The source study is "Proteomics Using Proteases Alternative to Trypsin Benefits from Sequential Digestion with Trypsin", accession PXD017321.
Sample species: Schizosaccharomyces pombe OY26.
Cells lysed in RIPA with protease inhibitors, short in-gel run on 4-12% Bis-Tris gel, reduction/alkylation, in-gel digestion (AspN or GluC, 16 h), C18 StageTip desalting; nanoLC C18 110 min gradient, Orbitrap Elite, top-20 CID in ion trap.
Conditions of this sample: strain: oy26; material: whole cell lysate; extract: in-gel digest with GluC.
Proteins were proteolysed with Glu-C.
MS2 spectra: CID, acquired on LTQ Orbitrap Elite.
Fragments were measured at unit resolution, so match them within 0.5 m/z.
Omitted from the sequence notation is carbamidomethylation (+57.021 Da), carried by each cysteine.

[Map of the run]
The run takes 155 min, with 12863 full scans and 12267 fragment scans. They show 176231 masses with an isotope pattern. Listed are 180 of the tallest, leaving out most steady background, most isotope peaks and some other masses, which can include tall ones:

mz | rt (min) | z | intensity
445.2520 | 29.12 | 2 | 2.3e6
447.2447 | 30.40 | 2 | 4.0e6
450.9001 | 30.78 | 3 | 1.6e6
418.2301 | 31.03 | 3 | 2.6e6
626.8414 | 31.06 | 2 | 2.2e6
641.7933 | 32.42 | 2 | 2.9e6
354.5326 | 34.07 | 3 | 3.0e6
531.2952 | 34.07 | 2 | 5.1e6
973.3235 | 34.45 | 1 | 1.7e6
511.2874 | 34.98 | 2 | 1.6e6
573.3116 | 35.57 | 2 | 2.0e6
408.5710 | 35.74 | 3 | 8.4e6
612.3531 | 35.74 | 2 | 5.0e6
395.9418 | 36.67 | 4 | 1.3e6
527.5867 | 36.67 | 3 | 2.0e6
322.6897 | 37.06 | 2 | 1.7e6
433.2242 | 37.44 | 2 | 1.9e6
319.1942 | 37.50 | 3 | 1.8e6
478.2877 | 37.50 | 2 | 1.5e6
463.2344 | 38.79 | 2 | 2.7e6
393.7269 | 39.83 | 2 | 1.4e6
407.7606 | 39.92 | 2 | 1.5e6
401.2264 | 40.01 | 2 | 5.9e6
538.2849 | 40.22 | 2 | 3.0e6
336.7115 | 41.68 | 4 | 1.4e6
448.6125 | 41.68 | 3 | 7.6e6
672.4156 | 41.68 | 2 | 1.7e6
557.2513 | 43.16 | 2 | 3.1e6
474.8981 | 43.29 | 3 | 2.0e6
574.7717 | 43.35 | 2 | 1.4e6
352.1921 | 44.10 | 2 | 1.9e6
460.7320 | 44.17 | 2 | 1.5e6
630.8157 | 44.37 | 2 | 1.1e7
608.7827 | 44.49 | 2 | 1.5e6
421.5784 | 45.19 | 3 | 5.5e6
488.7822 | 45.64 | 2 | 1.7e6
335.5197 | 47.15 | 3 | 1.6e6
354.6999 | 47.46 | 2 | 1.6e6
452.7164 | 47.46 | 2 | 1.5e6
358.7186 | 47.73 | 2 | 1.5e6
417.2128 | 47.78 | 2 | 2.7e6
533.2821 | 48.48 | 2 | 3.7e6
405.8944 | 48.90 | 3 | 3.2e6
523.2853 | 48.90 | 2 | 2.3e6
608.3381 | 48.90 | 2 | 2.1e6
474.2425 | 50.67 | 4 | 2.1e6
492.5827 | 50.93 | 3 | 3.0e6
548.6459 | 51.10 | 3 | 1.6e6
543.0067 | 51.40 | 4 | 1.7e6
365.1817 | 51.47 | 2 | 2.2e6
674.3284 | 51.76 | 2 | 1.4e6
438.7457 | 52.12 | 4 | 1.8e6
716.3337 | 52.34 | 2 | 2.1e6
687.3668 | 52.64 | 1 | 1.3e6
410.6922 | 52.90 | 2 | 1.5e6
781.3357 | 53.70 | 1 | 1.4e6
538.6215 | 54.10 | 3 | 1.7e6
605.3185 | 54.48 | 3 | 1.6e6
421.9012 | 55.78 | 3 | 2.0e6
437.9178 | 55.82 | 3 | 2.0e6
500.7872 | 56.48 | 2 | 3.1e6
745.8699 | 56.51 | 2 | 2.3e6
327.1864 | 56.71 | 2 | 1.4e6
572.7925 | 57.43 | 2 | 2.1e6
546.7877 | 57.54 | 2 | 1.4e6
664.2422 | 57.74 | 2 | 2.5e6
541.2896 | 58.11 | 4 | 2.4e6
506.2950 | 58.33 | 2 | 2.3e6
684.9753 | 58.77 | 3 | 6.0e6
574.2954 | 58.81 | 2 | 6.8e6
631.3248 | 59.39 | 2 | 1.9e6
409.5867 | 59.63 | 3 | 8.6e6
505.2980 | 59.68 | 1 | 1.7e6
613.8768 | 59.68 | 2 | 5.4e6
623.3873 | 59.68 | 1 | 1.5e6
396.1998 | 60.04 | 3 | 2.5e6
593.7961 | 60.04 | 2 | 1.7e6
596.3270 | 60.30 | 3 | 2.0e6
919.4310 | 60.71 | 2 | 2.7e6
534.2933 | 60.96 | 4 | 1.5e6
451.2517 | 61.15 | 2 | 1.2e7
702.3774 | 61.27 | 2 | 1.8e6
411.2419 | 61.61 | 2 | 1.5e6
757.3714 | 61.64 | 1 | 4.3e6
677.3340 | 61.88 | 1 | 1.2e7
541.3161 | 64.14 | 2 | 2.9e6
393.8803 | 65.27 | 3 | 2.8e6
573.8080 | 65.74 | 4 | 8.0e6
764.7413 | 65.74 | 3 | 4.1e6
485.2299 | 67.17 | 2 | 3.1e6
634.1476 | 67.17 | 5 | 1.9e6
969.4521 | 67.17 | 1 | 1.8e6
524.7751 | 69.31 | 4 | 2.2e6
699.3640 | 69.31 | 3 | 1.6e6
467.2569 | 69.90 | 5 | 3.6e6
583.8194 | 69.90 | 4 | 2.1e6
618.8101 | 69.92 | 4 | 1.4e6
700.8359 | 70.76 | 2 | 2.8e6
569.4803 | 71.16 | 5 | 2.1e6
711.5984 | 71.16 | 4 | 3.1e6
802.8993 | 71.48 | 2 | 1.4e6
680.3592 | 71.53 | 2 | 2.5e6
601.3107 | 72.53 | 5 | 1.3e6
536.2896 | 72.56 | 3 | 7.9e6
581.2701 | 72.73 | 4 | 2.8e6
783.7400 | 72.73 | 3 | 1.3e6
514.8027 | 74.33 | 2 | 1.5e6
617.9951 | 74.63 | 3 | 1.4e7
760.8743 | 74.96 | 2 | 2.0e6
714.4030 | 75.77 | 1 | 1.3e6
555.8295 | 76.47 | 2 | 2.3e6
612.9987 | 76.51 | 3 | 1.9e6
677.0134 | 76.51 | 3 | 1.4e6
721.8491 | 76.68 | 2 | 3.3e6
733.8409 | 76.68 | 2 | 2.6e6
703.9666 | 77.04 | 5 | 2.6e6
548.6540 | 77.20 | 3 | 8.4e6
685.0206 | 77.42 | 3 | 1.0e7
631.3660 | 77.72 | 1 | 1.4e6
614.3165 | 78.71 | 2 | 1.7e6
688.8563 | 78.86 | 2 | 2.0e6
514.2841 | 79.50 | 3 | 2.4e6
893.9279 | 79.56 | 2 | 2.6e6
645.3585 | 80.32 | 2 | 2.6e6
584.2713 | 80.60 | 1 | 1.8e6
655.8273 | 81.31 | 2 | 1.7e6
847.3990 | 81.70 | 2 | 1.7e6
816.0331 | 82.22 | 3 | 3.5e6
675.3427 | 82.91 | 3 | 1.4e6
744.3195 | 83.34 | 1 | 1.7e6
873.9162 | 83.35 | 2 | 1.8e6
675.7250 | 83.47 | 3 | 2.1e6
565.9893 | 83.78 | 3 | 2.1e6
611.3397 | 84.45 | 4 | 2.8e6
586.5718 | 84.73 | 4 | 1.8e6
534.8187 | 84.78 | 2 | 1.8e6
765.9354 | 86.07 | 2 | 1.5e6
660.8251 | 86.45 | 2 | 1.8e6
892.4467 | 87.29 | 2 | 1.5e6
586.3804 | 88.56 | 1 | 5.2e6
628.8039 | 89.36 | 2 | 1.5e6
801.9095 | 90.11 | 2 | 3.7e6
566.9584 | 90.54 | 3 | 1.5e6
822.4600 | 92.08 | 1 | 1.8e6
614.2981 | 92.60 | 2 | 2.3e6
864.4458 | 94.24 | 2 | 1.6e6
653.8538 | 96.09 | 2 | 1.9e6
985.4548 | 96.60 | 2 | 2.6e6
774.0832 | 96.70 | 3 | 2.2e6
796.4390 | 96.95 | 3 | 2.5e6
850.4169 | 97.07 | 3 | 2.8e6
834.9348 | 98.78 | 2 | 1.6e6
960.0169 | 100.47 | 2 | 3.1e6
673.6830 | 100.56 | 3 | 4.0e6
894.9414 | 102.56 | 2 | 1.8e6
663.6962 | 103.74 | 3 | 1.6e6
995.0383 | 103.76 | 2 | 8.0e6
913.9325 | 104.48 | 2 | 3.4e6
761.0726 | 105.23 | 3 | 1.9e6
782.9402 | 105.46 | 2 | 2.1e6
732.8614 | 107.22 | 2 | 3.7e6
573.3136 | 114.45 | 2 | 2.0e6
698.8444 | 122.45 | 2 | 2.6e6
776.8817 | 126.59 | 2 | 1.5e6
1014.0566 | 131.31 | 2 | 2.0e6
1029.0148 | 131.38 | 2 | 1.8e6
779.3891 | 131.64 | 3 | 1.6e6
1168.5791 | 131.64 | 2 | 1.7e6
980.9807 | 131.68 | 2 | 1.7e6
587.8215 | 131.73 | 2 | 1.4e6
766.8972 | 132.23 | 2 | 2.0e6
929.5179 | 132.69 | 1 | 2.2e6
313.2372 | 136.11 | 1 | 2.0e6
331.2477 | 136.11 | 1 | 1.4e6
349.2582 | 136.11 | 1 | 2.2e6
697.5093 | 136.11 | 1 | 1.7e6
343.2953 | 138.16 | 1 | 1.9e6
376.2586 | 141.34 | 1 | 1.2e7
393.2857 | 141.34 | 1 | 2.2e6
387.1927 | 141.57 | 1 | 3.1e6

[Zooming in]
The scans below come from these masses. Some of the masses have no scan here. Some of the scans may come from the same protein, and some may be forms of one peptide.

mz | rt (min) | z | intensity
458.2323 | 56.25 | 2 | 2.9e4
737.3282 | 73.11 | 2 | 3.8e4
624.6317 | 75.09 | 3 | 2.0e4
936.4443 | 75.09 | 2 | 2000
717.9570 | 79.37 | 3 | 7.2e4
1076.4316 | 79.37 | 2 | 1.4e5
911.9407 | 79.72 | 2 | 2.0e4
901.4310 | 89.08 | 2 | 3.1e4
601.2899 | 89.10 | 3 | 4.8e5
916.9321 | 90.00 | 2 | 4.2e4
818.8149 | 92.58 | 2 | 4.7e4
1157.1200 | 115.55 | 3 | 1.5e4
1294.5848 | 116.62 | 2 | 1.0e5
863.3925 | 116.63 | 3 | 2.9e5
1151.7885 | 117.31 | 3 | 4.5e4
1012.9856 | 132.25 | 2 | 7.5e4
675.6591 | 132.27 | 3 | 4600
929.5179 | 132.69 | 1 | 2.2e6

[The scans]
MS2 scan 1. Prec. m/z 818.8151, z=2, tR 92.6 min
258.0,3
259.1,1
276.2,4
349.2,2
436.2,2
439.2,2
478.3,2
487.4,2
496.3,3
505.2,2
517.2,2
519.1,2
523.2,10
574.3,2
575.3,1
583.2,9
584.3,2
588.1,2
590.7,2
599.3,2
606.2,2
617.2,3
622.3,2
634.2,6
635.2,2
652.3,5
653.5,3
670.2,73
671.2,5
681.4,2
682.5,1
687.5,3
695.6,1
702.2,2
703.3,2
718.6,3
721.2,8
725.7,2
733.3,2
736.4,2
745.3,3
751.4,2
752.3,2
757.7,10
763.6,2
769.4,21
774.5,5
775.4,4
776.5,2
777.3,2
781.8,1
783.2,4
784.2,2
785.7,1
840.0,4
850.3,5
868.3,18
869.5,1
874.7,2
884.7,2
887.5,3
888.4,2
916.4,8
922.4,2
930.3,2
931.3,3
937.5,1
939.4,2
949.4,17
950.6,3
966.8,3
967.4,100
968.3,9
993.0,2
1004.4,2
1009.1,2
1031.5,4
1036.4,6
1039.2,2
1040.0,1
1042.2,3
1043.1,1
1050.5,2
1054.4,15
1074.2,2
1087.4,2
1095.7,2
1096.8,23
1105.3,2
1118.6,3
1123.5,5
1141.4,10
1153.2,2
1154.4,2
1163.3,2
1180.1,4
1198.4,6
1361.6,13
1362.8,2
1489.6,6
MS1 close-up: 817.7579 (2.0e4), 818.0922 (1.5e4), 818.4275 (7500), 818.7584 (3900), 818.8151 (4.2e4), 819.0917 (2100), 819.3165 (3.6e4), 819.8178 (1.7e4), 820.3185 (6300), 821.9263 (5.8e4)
Marked peaks:
  276.2 y2
  496.3 y4
  519.1 b4
  583.2 y5
  584.3 y5 M+1
  588.1 b5-18
  652.3 y6-18
  670.2 y6
  671.2 y6 M+1
  703.3 b6-18
  721.2 b6
  769.4 y7
  850.3 b7-18
  868.3 b7
  916.4 y8
  939.4 a8
  949.4 b8-18
  967.4 b8
  968.3 b8 M+1
  1031.5 y9
  1036.4 b9-18
  1054.4 b9
  1118.6 y10
  1123.5 b10-18
  1141.4 b10
  1198.4 b11
  1361.6 b12
  1489.6 b13
Candidate: WCGDSDFVSSGYQE, firm, 99%

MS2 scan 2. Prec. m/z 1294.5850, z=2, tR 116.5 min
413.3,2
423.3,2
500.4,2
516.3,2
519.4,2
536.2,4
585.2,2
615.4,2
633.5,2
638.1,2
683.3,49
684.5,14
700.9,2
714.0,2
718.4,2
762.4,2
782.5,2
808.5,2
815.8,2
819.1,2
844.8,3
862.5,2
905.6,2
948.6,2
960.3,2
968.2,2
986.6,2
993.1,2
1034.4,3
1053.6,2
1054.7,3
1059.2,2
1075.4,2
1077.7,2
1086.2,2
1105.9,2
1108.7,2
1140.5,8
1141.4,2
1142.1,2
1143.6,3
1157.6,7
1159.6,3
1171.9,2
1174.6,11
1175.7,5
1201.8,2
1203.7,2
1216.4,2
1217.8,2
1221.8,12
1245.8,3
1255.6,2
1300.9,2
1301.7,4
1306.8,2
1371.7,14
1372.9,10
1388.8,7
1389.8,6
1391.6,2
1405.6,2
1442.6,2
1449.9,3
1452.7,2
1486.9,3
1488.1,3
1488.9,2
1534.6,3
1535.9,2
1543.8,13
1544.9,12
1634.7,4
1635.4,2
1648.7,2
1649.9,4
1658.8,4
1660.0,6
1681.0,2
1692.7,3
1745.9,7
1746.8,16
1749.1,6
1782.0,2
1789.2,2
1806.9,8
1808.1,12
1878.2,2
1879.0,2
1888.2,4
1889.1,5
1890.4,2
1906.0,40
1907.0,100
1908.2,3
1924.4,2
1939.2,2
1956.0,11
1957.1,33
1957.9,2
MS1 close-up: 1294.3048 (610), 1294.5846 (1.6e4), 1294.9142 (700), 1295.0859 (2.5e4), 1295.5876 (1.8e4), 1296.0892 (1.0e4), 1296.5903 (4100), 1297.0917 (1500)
Marked peaks:
  423.3 y3
  615.4 b6-18
  633.5 b6
  683.3 y5
  684.5 y5 M+1
  1053.6 y8
  1140.5 y9
  1141.4 y9 M+1
  1371.7 y11
  1486.9 y12
  1543.8 y13
  1544.9 y13 M+1
  1658.8 y14
  1745.9 y15
  1806.9 b17
  1906.0 b18
  1956.0 y17
Candidate: GTLFVDPLSDGDACSRDVPYFQE, firm, 99%

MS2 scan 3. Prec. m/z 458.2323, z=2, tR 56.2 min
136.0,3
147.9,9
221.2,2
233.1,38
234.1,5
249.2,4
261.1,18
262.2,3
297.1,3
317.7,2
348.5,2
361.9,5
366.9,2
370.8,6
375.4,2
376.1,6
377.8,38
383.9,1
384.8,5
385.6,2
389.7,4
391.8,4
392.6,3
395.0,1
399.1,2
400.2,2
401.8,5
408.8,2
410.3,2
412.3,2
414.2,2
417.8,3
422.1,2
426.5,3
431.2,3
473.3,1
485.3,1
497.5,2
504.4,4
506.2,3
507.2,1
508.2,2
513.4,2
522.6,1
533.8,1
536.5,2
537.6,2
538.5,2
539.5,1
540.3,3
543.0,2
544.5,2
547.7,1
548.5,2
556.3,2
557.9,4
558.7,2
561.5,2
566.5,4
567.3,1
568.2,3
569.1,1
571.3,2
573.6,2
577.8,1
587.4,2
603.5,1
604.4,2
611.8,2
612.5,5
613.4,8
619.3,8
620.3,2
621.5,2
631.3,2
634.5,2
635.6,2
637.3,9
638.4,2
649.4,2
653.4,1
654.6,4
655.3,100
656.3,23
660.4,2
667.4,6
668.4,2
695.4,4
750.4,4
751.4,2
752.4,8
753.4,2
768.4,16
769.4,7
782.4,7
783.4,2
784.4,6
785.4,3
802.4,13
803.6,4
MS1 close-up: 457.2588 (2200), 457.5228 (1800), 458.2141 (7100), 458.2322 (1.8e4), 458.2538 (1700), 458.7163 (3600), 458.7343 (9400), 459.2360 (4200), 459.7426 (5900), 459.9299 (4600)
Marked peaks:
  136.0 imm(Y)
  147.9 y1
  233.1 a2
  249.2 y2
  261.1 b2
  504.4 b4
  568.2 y4
  569.1 y4 M+1
  637.3 y5-18
  638.4 y5-18 M+1
  655.3 y5
  656.3 y5 M+1
  667.4 b5
  668.4 b5 M+1
  750.4 b6-18
  768.4 b6
  769.4 b6 M+1
  784.4 y6-18
  802.4 y6
Candidate: LFSRYTE, firm, 99%

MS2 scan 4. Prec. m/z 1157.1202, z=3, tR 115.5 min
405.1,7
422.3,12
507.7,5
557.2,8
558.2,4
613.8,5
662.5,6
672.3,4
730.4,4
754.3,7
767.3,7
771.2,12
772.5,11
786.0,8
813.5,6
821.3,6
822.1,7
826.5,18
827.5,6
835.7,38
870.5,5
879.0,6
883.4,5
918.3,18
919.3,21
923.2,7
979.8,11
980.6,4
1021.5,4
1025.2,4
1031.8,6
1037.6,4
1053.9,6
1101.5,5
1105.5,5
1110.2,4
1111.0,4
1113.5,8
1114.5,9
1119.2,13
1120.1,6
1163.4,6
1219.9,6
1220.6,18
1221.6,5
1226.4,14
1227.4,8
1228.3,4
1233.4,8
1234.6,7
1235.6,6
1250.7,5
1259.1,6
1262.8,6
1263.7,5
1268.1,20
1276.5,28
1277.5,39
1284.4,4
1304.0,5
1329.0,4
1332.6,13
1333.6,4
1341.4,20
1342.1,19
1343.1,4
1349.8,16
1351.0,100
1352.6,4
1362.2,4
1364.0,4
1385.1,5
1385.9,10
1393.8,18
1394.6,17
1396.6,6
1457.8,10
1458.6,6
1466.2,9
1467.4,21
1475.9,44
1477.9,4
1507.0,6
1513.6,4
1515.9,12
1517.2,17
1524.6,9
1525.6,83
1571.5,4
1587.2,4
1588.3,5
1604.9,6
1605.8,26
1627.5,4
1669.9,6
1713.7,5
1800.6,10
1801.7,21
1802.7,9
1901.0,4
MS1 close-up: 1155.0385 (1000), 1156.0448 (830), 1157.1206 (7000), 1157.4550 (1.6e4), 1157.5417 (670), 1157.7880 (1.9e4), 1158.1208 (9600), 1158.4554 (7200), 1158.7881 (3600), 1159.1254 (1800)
Marked peaks:
  422.3 y3
  557.2 b9^2
  613.8 b10^2
  767.3 b6
  771.2 y6
  786.0 b13^2
  826.5 b14-18^2
  835.7 b14^2
  879.0 b15^2
  918.3 y7
  979.8 b17^2
  1037.6 b18^2
  1119.2 b19^2
  1226.4 b10
  1227.4 b10 M+1
  1233.4 y10
  1276.5 b22^2
  1341.4 b23-18^2 or b23-17^2
  1349.8 b23^2
  1393.8 b24^2
  1396.6 y11
  1466.2 b25-18^2
  1524.6 b26^2 or y26^2
  1604.9 b27^2
  1713.7 y14
  1800.6 y15
Candidate: CM(+15.99)DSTRSCVINDDVSSDDYSDLFSYVCNE, firm, 99%

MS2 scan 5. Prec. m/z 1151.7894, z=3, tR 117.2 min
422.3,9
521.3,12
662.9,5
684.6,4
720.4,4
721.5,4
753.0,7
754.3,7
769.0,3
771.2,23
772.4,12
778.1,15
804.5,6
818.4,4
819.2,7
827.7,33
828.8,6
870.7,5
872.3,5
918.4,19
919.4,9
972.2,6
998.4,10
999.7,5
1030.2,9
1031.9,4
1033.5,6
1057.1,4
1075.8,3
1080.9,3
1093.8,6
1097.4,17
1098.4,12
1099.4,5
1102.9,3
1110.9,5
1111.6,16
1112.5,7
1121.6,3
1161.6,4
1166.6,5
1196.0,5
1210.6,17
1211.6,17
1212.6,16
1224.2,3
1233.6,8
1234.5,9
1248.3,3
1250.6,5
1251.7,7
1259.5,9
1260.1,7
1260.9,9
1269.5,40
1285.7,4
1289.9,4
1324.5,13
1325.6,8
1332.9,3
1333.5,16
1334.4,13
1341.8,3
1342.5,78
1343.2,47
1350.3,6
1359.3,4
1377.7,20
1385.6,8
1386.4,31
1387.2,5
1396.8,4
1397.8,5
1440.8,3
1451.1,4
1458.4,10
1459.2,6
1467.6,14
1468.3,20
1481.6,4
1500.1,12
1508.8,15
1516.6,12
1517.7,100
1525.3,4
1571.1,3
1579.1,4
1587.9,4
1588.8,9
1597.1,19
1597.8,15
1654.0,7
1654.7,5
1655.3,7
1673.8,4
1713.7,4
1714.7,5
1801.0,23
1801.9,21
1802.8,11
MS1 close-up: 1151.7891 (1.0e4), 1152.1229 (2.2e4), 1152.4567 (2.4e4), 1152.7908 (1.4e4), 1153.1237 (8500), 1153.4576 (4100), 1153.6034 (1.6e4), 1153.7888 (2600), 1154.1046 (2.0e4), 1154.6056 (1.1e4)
Compared with scan 4, this peptide measures about 15.99 Da lighter. The peaks in common include that scan's y3, y6, y7, y10 and y14. Moved by the same mass, divided by the ion's charge: scan 4's b10 to 1210.6, b13^2 to 778.1, b14^2 to 827.7, b19^2 to 1110.9, b24^2 to 1385.6.
Marked peaks:
  422.3 y3
  521.3 y4
  662.9 b11^2
  720.4 b12^2
  754.3 y6-17
  771.2 y6
  772.4 y6 M+1
  778.1 b13^2
  818.4 b14-18^2
  827.7 b14^2
  918.4 y7
  919.4 y7 M+1
  998.4 b8
  1097.4 b9
  1098.4 b9 M+1
  1110.9 b19^2
  1210.6 b10
  1233.6 y10
  1259.5 b22-18^2
  1324.5 b11
  1325.6 b11 M+1
  1333.5 b23-17^2 or b23-18^2
  1342.5 b23^2
  1343.2 y23-18^2
  1385.6 b24^2
  1467.6 b25^2
  1516.6 b26^2
  1597.1 b27^2
  1713.7 y14
  1714.7 y14 M+1
Candidate: CMDSTRSCVINDDVSSDDYSDLFSYVCNE, firm, 99%

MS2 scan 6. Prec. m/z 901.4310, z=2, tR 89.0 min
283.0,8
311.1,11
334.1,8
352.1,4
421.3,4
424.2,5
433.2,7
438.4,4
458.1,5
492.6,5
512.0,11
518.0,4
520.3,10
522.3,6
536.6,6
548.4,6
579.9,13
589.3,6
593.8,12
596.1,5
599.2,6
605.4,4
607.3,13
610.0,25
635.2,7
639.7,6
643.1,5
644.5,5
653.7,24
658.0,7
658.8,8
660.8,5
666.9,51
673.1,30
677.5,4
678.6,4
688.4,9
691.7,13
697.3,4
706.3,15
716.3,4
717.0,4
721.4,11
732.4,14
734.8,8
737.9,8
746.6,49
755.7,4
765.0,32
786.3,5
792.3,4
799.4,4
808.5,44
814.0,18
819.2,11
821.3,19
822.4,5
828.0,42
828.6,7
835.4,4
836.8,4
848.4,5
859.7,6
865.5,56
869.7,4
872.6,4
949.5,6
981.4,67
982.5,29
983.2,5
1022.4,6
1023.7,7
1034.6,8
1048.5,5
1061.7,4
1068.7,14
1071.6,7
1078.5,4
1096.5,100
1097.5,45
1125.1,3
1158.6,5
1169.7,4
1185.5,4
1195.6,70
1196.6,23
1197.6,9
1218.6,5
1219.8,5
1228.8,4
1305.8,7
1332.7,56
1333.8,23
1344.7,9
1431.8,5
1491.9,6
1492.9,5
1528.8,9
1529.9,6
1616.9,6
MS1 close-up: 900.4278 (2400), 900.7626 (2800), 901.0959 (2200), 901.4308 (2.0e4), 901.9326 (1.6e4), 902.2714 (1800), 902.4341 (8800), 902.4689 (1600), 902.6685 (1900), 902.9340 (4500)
Marked peaks:
  311.1 y2
  458.1 y3
  589.3 b6-18
  605.4 y4
  607.3 b6
  666.9 y10^2
  673.1 b12^2
  688.4 b7-18
  706.3 b7
  746.6 b13^2
  765.0 y12^2
  808.5 y13^2
  821.3 b8
  822.4 b8 M+1
  828.0 b14^2
  981.4 y7
  982.5 y7 M+1
  1034.6 b10
  1078.5 y8-18
  1096.5 y8
  1097.5 y8 M+1
  1195.6 y9
  1196.6 y9 M+1
  1332.7 y10
  1333.8 y10 M+1
  1344.7 b12
  1431.8 y11
  1528.8 y12
  1529.9 y12 M+1
Candidate: SVSPVHVDGRYFFYE, firm, 99%

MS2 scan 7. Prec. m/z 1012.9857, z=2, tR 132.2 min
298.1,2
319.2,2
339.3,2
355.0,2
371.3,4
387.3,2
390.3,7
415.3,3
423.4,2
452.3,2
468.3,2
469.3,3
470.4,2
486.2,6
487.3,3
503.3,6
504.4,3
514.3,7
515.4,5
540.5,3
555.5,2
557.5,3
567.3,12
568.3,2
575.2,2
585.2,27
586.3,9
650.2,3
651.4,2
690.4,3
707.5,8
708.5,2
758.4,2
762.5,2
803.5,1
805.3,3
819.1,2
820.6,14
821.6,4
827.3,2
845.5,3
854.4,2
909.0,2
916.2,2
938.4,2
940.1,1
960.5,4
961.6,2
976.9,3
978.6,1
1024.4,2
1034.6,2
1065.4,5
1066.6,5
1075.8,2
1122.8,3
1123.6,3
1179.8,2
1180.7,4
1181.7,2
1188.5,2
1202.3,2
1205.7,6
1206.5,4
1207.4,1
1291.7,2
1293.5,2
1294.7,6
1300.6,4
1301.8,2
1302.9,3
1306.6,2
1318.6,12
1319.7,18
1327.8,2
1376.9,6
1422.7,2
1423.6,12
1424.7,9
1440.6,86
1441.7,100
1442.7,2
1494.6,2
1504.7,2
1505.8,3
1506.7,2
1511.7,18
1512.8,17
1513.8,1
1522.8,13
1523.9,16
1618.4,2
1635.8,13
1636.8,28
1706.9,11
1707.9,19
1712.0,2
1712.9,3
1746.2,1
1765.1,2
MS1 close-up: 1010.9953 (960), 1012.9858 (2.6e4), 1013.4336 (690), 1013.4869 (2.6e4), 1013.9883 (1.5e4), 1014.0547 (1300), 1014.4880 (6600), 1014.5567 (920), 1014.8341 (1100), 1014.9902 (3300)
Marked peaks:
  390.3 y4
  503.3 y5
  514.3 b5
  557.5 a6
  567.3 b6-18
  568.3 b6-18 M+1
  585.2 b6
  586.3 b6 M+1
  650.2 y6
  690.4 y7-17
  707.5 y7
  708.5 y7 M+1
  820.6 y8
  821.6 y8 M+1
  845.5 b8
  960.5 b9
  961.6 b9 M+1
  1065.4 y10
  1180.7 y11
  1181.7 y11 M+1
  1205.7 b11
  1300.6 b12-18
  1318.6 b12
  1423.6 y13-17
  1424.7 y13-17 M+1
  1440.6 y13
  1504.7 b14-18
  1505.8 b14-17
  1506.7 b14-17 M+1
  1511.7 y14
  1512.8 y14 M+1
  1522.8 b14
  1635.8 b15
  1706.9 b16
Candidate: VVDSLAPYDNMLGFIAGNE, firm, 99%

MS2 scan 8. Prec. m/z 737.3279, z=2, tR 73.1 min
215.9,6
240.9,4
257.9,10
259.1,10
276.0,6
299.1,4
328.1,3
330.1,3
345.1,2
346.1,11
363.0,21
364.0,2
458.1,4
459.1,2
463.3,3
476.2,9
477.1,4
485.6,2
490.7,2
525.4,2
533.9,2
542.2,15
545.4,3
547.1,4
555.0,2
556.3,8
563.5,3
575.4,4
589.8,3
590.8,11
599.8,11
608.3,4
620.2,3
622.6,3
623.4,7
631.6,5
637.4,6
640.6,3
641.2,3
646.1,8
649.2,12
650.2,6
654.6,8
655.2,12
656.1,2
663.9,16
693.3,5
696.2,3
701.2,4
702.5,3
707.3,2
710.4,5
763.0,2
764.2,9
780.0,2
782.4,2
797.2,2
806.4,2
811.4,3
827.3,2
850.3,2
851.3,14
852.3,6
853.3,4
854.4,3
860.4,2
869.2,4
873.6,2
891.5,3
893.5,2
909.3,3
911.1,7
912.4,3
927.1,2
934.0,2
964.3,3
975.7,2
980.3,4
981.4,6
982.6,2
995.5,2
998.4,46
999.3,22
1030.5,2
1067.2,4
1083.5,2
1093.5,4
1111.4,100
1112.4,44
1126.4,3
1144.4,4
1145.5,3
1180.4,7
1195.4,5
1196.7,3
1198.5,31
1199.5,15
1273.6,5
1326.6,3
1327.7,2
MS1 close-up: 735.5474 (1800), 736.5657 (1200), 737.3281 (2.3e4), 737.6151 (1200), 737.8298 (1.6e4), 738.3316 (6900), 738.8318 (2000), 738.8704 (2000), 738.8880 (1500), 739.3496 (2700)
Marked peaks:
  259.1 y2-17
  276.0 y2
  330.1 b3
  345.1 y3-18
  346.1 y3-17
  363.0 y3
  364.0 y3 M+1
  458.1 y4-18
  476.2 y4
  590.8 b10-18^2
  599.8 b10^2
  623.4 y5
  649.2 b5
  650.2 b5 M+1
  663.9 b11^2
  764.2 b6
  851.3 b7
  852.3 b7 M+1
  964.3 y8-17
  980.3 b8-18
  998.4 b8
  999.3 b8 M+1
  1093.5 b9-18
  1111.4 b9
  1112.4 b9 M+1
  1144.4 y9
  1145.5 y9 M+1
  1180.4 b10-18
  1198.5 b10
  1199.5 b10 M+1
  1273.6 y10
  1326.6 b11
  1327.7 b11 M+1
Candidate: AEEYRDSFLSQE, firm, 99%

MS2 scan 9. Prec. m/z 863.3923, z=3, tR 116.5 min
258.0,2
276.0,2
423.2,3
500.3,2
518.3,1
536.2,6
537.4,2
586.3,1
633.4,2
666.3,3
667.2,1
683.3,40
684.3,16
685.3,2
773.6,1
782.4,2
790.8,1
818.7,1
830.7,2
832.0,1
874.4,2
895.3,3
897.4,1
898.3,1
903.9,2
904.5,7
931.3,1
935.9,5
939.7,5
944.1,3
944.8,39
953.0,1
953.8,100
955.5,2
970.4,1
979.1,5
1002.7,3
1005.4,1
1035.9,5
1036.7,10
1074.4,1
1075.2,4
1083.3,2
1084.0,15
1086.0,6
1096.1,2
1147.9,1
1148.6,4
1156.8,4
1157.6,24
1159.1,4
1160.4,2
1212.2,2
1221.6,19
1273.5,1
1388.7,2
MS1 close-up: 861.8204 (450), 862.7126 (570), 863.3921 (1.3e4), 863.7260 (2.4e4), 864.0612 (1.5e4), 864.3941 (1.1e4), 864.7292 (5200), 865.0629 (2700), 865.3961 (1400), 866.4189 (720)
Marked peaks:
  423.2 y3
  666.3 y5-17
  667.2 y5-17 M+1
  683.3 y5
  684.3 y5 M+1
  944.8 b18-18^2 or b18-17^2
  953.8 b18^2
  1035.9 y18^2
  1086.0 y19^2
  1159.1 y20^2
  1212.2 b22-18^2
Candidate: GTLFVDPLSDGDACSRDVPYFQE, good, 90%

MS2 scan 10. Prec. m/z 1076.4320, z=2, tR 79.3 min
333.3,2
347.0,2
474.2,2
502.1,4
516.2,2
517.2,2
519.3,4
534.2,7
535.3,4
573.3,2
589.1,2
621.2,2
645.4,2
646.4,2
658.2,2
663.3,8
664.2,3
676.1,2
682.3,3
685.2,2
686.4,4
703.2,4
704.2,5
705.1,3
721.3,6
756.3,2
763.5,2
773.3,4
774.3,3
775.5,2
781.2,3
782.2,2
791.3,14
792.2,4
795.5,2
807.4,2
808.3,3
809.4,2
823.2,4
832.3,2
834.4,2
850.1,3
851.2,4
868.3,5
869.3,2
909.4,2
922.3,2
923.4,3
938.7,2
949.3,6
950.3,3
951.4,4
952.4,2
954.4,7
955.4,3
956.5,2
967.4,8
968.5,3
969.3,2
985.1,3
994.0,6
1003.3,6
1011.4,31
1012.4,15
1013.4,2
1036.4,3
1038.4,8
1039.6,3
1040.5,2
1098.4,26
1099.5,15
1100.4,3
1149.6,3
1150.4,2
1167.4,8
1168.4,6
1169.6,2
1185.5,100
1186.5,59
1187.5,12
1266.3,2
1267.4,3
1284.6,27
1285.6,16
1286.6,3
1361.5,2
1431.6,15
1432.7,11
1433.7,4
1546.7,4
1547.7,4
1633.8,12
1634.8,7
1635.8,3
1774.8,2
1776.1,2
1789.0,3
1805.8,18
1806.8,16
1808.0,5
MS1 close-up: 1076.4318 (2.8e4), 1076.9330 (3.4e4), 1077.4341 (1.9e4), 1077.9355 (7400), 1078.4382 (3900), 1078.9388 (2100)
Relative to scan 1, the neutral mass is about 515.23 Da heavier. The peaks in common include scan 1's b4, b6, b7, b8 and b12. Moved by the same mass: scan 1's y2 to 791.3 (y6 here), y4 to 1011.4 (y8 here), y5 to 1098.4 (y9 here), y6 to 1185.5 (y10 here), y7 to 1284.6 (y11 here).
Marked peaks:
  347.0 b2
  517.2 y4-17
  519.3 b4
  534.2 y4
  663.3 y5
  664.2 y5 M+1
  703.2 b6-18
  721.3 b6
  773.3 y6-18
  791.3 y6
  792.2 y6 M+1
  868.3 b7
  869.3 b7 M+1
  949.3 b8-18
  954.4 y7
  955.4 y7 M+1
  967.4 b8
  968.5 b8 M+1
  1011.4 y8
  1012.4 y8 M+1
  1036.4 b9-18
  1098.4 y9
  1099.5 y9 M+1
  1167.4 y10-18
  1185.5 y10
  1186.5 y10 M+1
  1267.4 y11-17
  1284.6 y11
  1285.6 y11 M+1
  1361.5 b12
  1431.6 y12
  1432.7 y12 M+1
  1546.7 y13
  1547.7 y13 M+1
  1633.8 y14
  1634.8 y14 M+1
  1805.8 y16
  1806.8 y16 M+1
Candidate: WCGDSDFVSSGYQERTEE, firm, 99%

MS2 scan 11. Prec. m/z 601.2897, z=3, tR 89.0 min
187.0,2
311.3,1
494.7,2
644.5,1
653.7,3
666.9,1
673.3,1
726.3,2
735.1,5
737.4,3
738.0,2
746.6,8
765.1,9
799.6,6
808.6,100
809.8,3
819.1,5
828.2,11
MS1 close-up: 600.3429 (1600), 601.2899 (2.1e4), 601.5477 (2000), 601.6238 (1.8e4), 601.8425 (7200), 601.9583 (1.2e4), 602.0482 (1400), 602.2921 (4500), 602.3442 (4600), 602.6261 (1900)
Same neutral mass as scan 6, in a different charge state and at about the same time. The peaks in common include that scan's b13^2, b14^2, y12^2 and y13^2.
Marked peaks:
  737.4 b13-18^2
  746.6 b13^2
  765.1 y12^2
  799.6 y13-18^2
  808.6 y13^2
  819.1 b14-18^2
  828.2 b14^2
Candidate: SVSPVHVDGRYFFYE, good, 90%

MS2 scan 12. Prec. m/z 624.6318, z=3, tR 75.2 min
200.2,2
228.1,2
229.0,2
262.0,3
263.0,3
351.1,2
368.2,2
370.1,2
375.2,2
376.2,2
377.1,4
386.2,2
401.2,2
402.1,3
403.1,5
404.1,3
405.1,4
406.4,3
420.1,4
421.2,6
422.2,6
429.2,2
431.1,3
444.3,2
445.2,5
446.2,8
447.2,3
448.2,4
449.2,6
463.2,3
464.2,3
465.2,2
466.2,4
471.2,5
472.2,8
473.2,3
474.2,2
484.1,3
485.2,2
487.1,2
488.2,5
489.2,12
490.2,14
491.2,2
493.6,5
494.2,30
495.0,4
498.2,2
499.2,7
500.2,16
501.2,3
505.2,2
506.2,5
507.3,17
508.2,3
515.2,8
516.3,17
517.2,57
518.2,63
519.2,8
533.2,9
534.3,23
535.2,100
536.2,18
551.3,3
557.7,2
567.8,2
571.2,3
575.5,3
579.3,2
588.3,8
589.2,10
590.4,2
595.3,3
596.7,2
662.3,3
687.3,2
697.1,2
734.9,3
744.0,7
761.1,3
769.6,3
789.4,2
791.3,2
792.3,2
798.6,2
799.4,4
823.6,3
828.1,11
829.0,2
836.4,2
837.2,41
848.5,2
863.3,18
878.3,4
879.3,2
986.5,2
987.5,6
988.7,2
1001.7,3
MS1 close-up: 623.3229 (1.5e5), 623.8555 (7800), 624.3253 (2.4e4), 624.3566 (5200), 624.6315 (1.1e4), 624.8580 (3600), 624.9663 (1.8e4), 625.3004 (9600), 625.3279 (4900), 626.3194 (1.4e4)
Marked peaks:
  200.2 b2
  386.2 b3
  489.2 b8-17^2 or b8-18^2
  499.2 b4
  515.2 y4-18
  516.3 y4-17
  533.2 y4
  662.3 y5
  791.3 y6
  828.1 y13-18^2
  837.2 y13^2
  863.3 b14^2
  878.3 y7
  879.3 y7 M+1
Candidate: AQWLKGYFSEEQEKE, firm, 98%

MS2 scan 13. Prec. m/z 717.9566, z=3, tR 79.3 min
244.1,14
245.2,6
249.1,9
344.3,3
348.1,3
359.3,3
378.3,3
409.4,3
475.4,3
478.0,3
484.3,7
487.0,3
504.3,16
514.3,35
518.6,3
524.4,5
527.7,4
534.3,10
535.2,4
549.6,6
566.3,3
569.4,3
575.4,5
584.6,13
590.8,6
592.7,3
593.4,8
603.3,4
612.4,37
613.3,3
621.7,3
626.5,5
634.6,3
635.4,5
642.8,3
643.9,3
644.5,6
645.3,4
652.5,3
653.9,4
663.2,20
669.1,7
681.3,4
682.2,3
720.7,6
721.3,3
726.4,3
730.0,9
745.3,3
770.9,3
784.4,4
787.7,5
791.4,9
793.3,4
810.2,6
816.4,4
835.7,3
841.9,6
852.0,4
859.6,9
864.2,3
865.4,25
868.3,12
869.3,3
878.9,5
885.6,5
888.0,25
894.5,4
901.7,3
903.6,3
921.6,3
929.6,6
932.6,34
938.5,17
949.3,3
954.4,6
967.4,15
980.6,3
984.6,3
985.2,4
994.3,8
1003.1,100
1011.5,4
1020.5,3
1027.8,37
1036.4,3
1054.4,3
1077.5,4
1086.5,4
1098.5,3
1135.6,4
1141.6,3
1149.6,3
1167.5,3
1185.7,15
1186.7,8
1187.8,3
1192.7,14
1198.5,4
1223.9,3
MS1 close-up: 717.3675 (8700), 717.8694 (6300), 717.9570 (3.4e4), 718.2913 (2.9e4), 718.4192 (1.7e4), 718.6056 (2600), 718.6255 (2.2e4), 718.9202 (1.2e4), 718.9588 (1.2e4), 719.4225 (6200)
Same neutral mass as scan 10, in a different charge state and at about the same time. Shared peaks include that scan's b8, y4, y5, y6, y7, y8, y9 and y10.
Marked peaks:
  378.3 y3
  534.3 y4
  535.2 y4 M+1
  593.4 y10^2
  642.8 y11^2
  663.2 y5
  721.3 b6
  791.4 y6
  868.3 b7
  869.3 b7 M+1
  888.0 b15^2
  938.5 b16^2
  954.4 y7
  967.4 b8
  1003.1 b17^2
  1011.5 y8
  1054.4 b9
  1098.5 y9
  1185.7 y10
  1186.7 y10 M+1
  1198.5 b11
Candidate: WCGDSDFVSSGYQERTEE, firm, 99%

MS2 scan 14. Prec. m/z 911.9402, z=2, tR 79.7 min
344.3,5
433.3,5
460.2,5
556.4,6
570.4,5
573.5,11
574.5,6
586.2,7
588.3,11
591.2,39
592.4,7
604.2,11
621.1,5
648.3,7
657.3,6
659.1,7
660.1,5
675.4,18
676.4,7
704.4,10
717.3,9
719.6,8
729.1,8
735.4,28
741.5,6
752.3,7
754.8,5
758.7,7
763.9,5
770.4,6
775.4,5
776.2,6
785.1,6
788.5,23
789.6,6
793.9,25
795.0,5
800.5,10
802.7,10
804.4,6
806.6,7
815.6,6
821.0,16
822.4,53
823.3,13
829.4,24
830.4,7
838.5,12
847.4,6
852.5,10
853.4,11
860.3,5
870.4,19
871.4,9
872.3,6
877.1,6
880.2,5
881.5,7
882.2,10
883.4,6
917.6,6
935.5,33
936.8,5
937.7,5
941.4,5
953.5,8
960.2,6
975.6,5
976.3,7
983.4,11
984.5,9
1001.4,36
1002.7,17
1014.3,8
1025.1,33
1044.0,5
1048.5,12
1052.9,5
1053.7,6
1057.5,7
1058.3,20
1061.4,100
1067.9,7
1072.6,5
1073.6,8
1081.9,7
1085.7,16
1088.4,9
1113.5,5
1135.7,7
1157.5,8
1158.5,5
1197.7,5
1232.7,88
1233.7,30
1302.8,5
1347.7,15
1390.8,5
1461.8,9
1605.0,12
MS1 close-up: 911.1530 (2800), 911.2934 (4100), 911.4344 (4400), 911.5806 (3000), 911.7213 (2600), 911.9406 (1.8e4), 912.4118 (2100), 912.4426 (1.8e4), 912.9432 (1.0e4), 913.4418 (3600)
Marked peaks:
  344.3 b3-18
  433.3 y4
  591.2 b5
  648.3 y6
  717.3 y7-18
  735.4 y7
  775.4 b7
  804.4 y8-18
  822.4 y8
  823.3 y8 M+1
  838.5 b16^2
  860.3 a8
  870.4 b8-18
  871.4 b8-18 M+1
  935.5 y9
  983.4 b9-18
  1001.4 b9
  1048.5 y10
  1088.4 b10
  1135.7 y11
  1157.5 b11-18
  1232.7 y12
  1233.7 y12 M+1
  1347.7 y13
  1461.8 y14
Candidate: MTENDPSLLSSSKTLAE, firm, 99%

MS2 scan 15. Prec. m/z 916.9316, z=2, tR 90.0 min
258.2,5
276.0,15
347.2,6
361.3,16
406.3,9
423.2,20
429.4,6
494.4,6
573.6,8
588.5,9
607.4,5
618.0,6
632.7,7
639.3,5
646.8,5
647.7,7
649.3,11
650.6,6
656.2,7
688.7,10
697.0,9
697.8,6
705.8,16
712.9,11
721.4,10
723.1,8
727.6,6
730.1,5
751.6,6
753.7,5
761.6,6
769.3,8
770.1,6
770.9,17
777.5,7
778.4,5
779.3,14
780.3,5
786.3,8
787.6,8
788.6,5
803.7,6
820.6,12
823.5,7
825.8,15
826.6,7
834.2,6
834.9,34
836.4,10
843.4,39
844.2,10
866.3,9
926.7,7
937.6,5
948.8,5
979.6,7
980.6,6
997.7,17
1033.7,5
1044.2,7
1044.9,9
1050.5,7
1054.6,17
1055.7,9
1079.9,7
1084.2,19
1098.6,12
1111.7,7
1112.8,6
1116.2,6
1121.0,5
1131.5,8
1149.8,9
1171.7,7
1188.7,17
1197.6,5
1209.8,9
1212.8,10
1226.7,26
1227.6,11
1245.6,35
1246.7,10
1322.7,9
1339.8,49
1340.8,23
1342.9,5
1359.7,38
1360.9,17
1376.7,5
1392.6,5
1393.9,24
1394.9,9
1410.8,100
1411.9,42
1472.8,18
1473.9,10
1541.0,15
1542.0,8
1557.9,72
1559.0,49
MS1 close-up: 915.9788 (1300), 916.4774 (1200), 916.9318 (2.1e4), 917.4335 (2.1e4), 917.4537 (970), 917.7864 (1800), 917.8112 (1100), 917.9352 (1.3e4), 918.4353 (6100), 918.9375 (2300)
Marked peaks: none
Candidate: unidentified

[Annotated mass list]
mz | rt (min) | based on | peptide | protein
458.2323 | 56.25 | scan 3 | LFSRYTE | gas1
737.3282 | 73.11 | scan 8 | AEEYRDSFLSQE | SPAP8A3.03
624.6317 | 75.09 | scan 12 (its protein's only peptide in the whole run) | AQWLKGYFSEEQEKE | aph1 (rests on one peptide)
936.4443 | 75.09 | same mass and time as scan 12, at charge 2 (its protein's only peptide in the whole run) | AQWLKGYFSEEQEKE | aph1 (rests on one peptide)
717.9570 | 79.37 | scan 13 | WCGDSDFVSSGYQERTEE | gas1
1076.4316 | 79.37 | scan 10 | WCGDSDFVSSGYQERTEE | gas1
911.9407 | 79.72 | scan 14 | MTENDPSLLSSSKTLAE | SPAP8A3.03
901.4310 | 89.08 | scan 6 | SVSPVHVDGRYFFYE | gas1
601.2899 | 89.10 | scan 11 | SVSPVHVDGRYFFYE | gas1
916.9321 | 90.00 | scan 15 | unknown | -
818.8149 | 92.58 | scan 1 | WCGDSDFVSSGYQE | gas1
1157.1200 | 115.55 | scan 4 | CM(+15.99)DSTRSCVINDDVSSDDYSDLFSYVCNE | gas1
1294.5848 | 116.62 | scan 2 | GTLFVDPLSDGDACSRDVPYFQE | gas1
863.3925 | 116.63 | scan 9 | GTLFVDPLSDGDACSRDVPYFQE | gas1
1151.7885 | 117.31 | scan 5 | CMDSTRSCVINDDVSSDDYSDLFSYVCNE | gas1
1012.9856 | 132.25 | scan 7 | VVDSLAPYDNMLGFIAGNE | gas1
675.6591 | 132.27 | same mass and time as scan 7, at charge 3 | VVDSLAPYDNMLGFIAGNE | gas1
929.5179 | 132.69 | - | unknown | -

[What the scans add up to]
- Scans 1, 2, 3, 4, 5, 6, 7, 9, 10, 11 and 13: 7 peptides of 1,3-beta-glucanosyltransferase gas1 (gas1, Q9P378). These scans cover residues 20-34, 57-79, 132-157, 229-246 and 369-397 of its 542 residues.
- Scans 8 and 14: 2 peptides of Uncharacterized zinc transporter P8A3.03 (SPAP8A3.03, Q9UT11). These scans cover residues 29-40 and 57-73 of its 453 residues.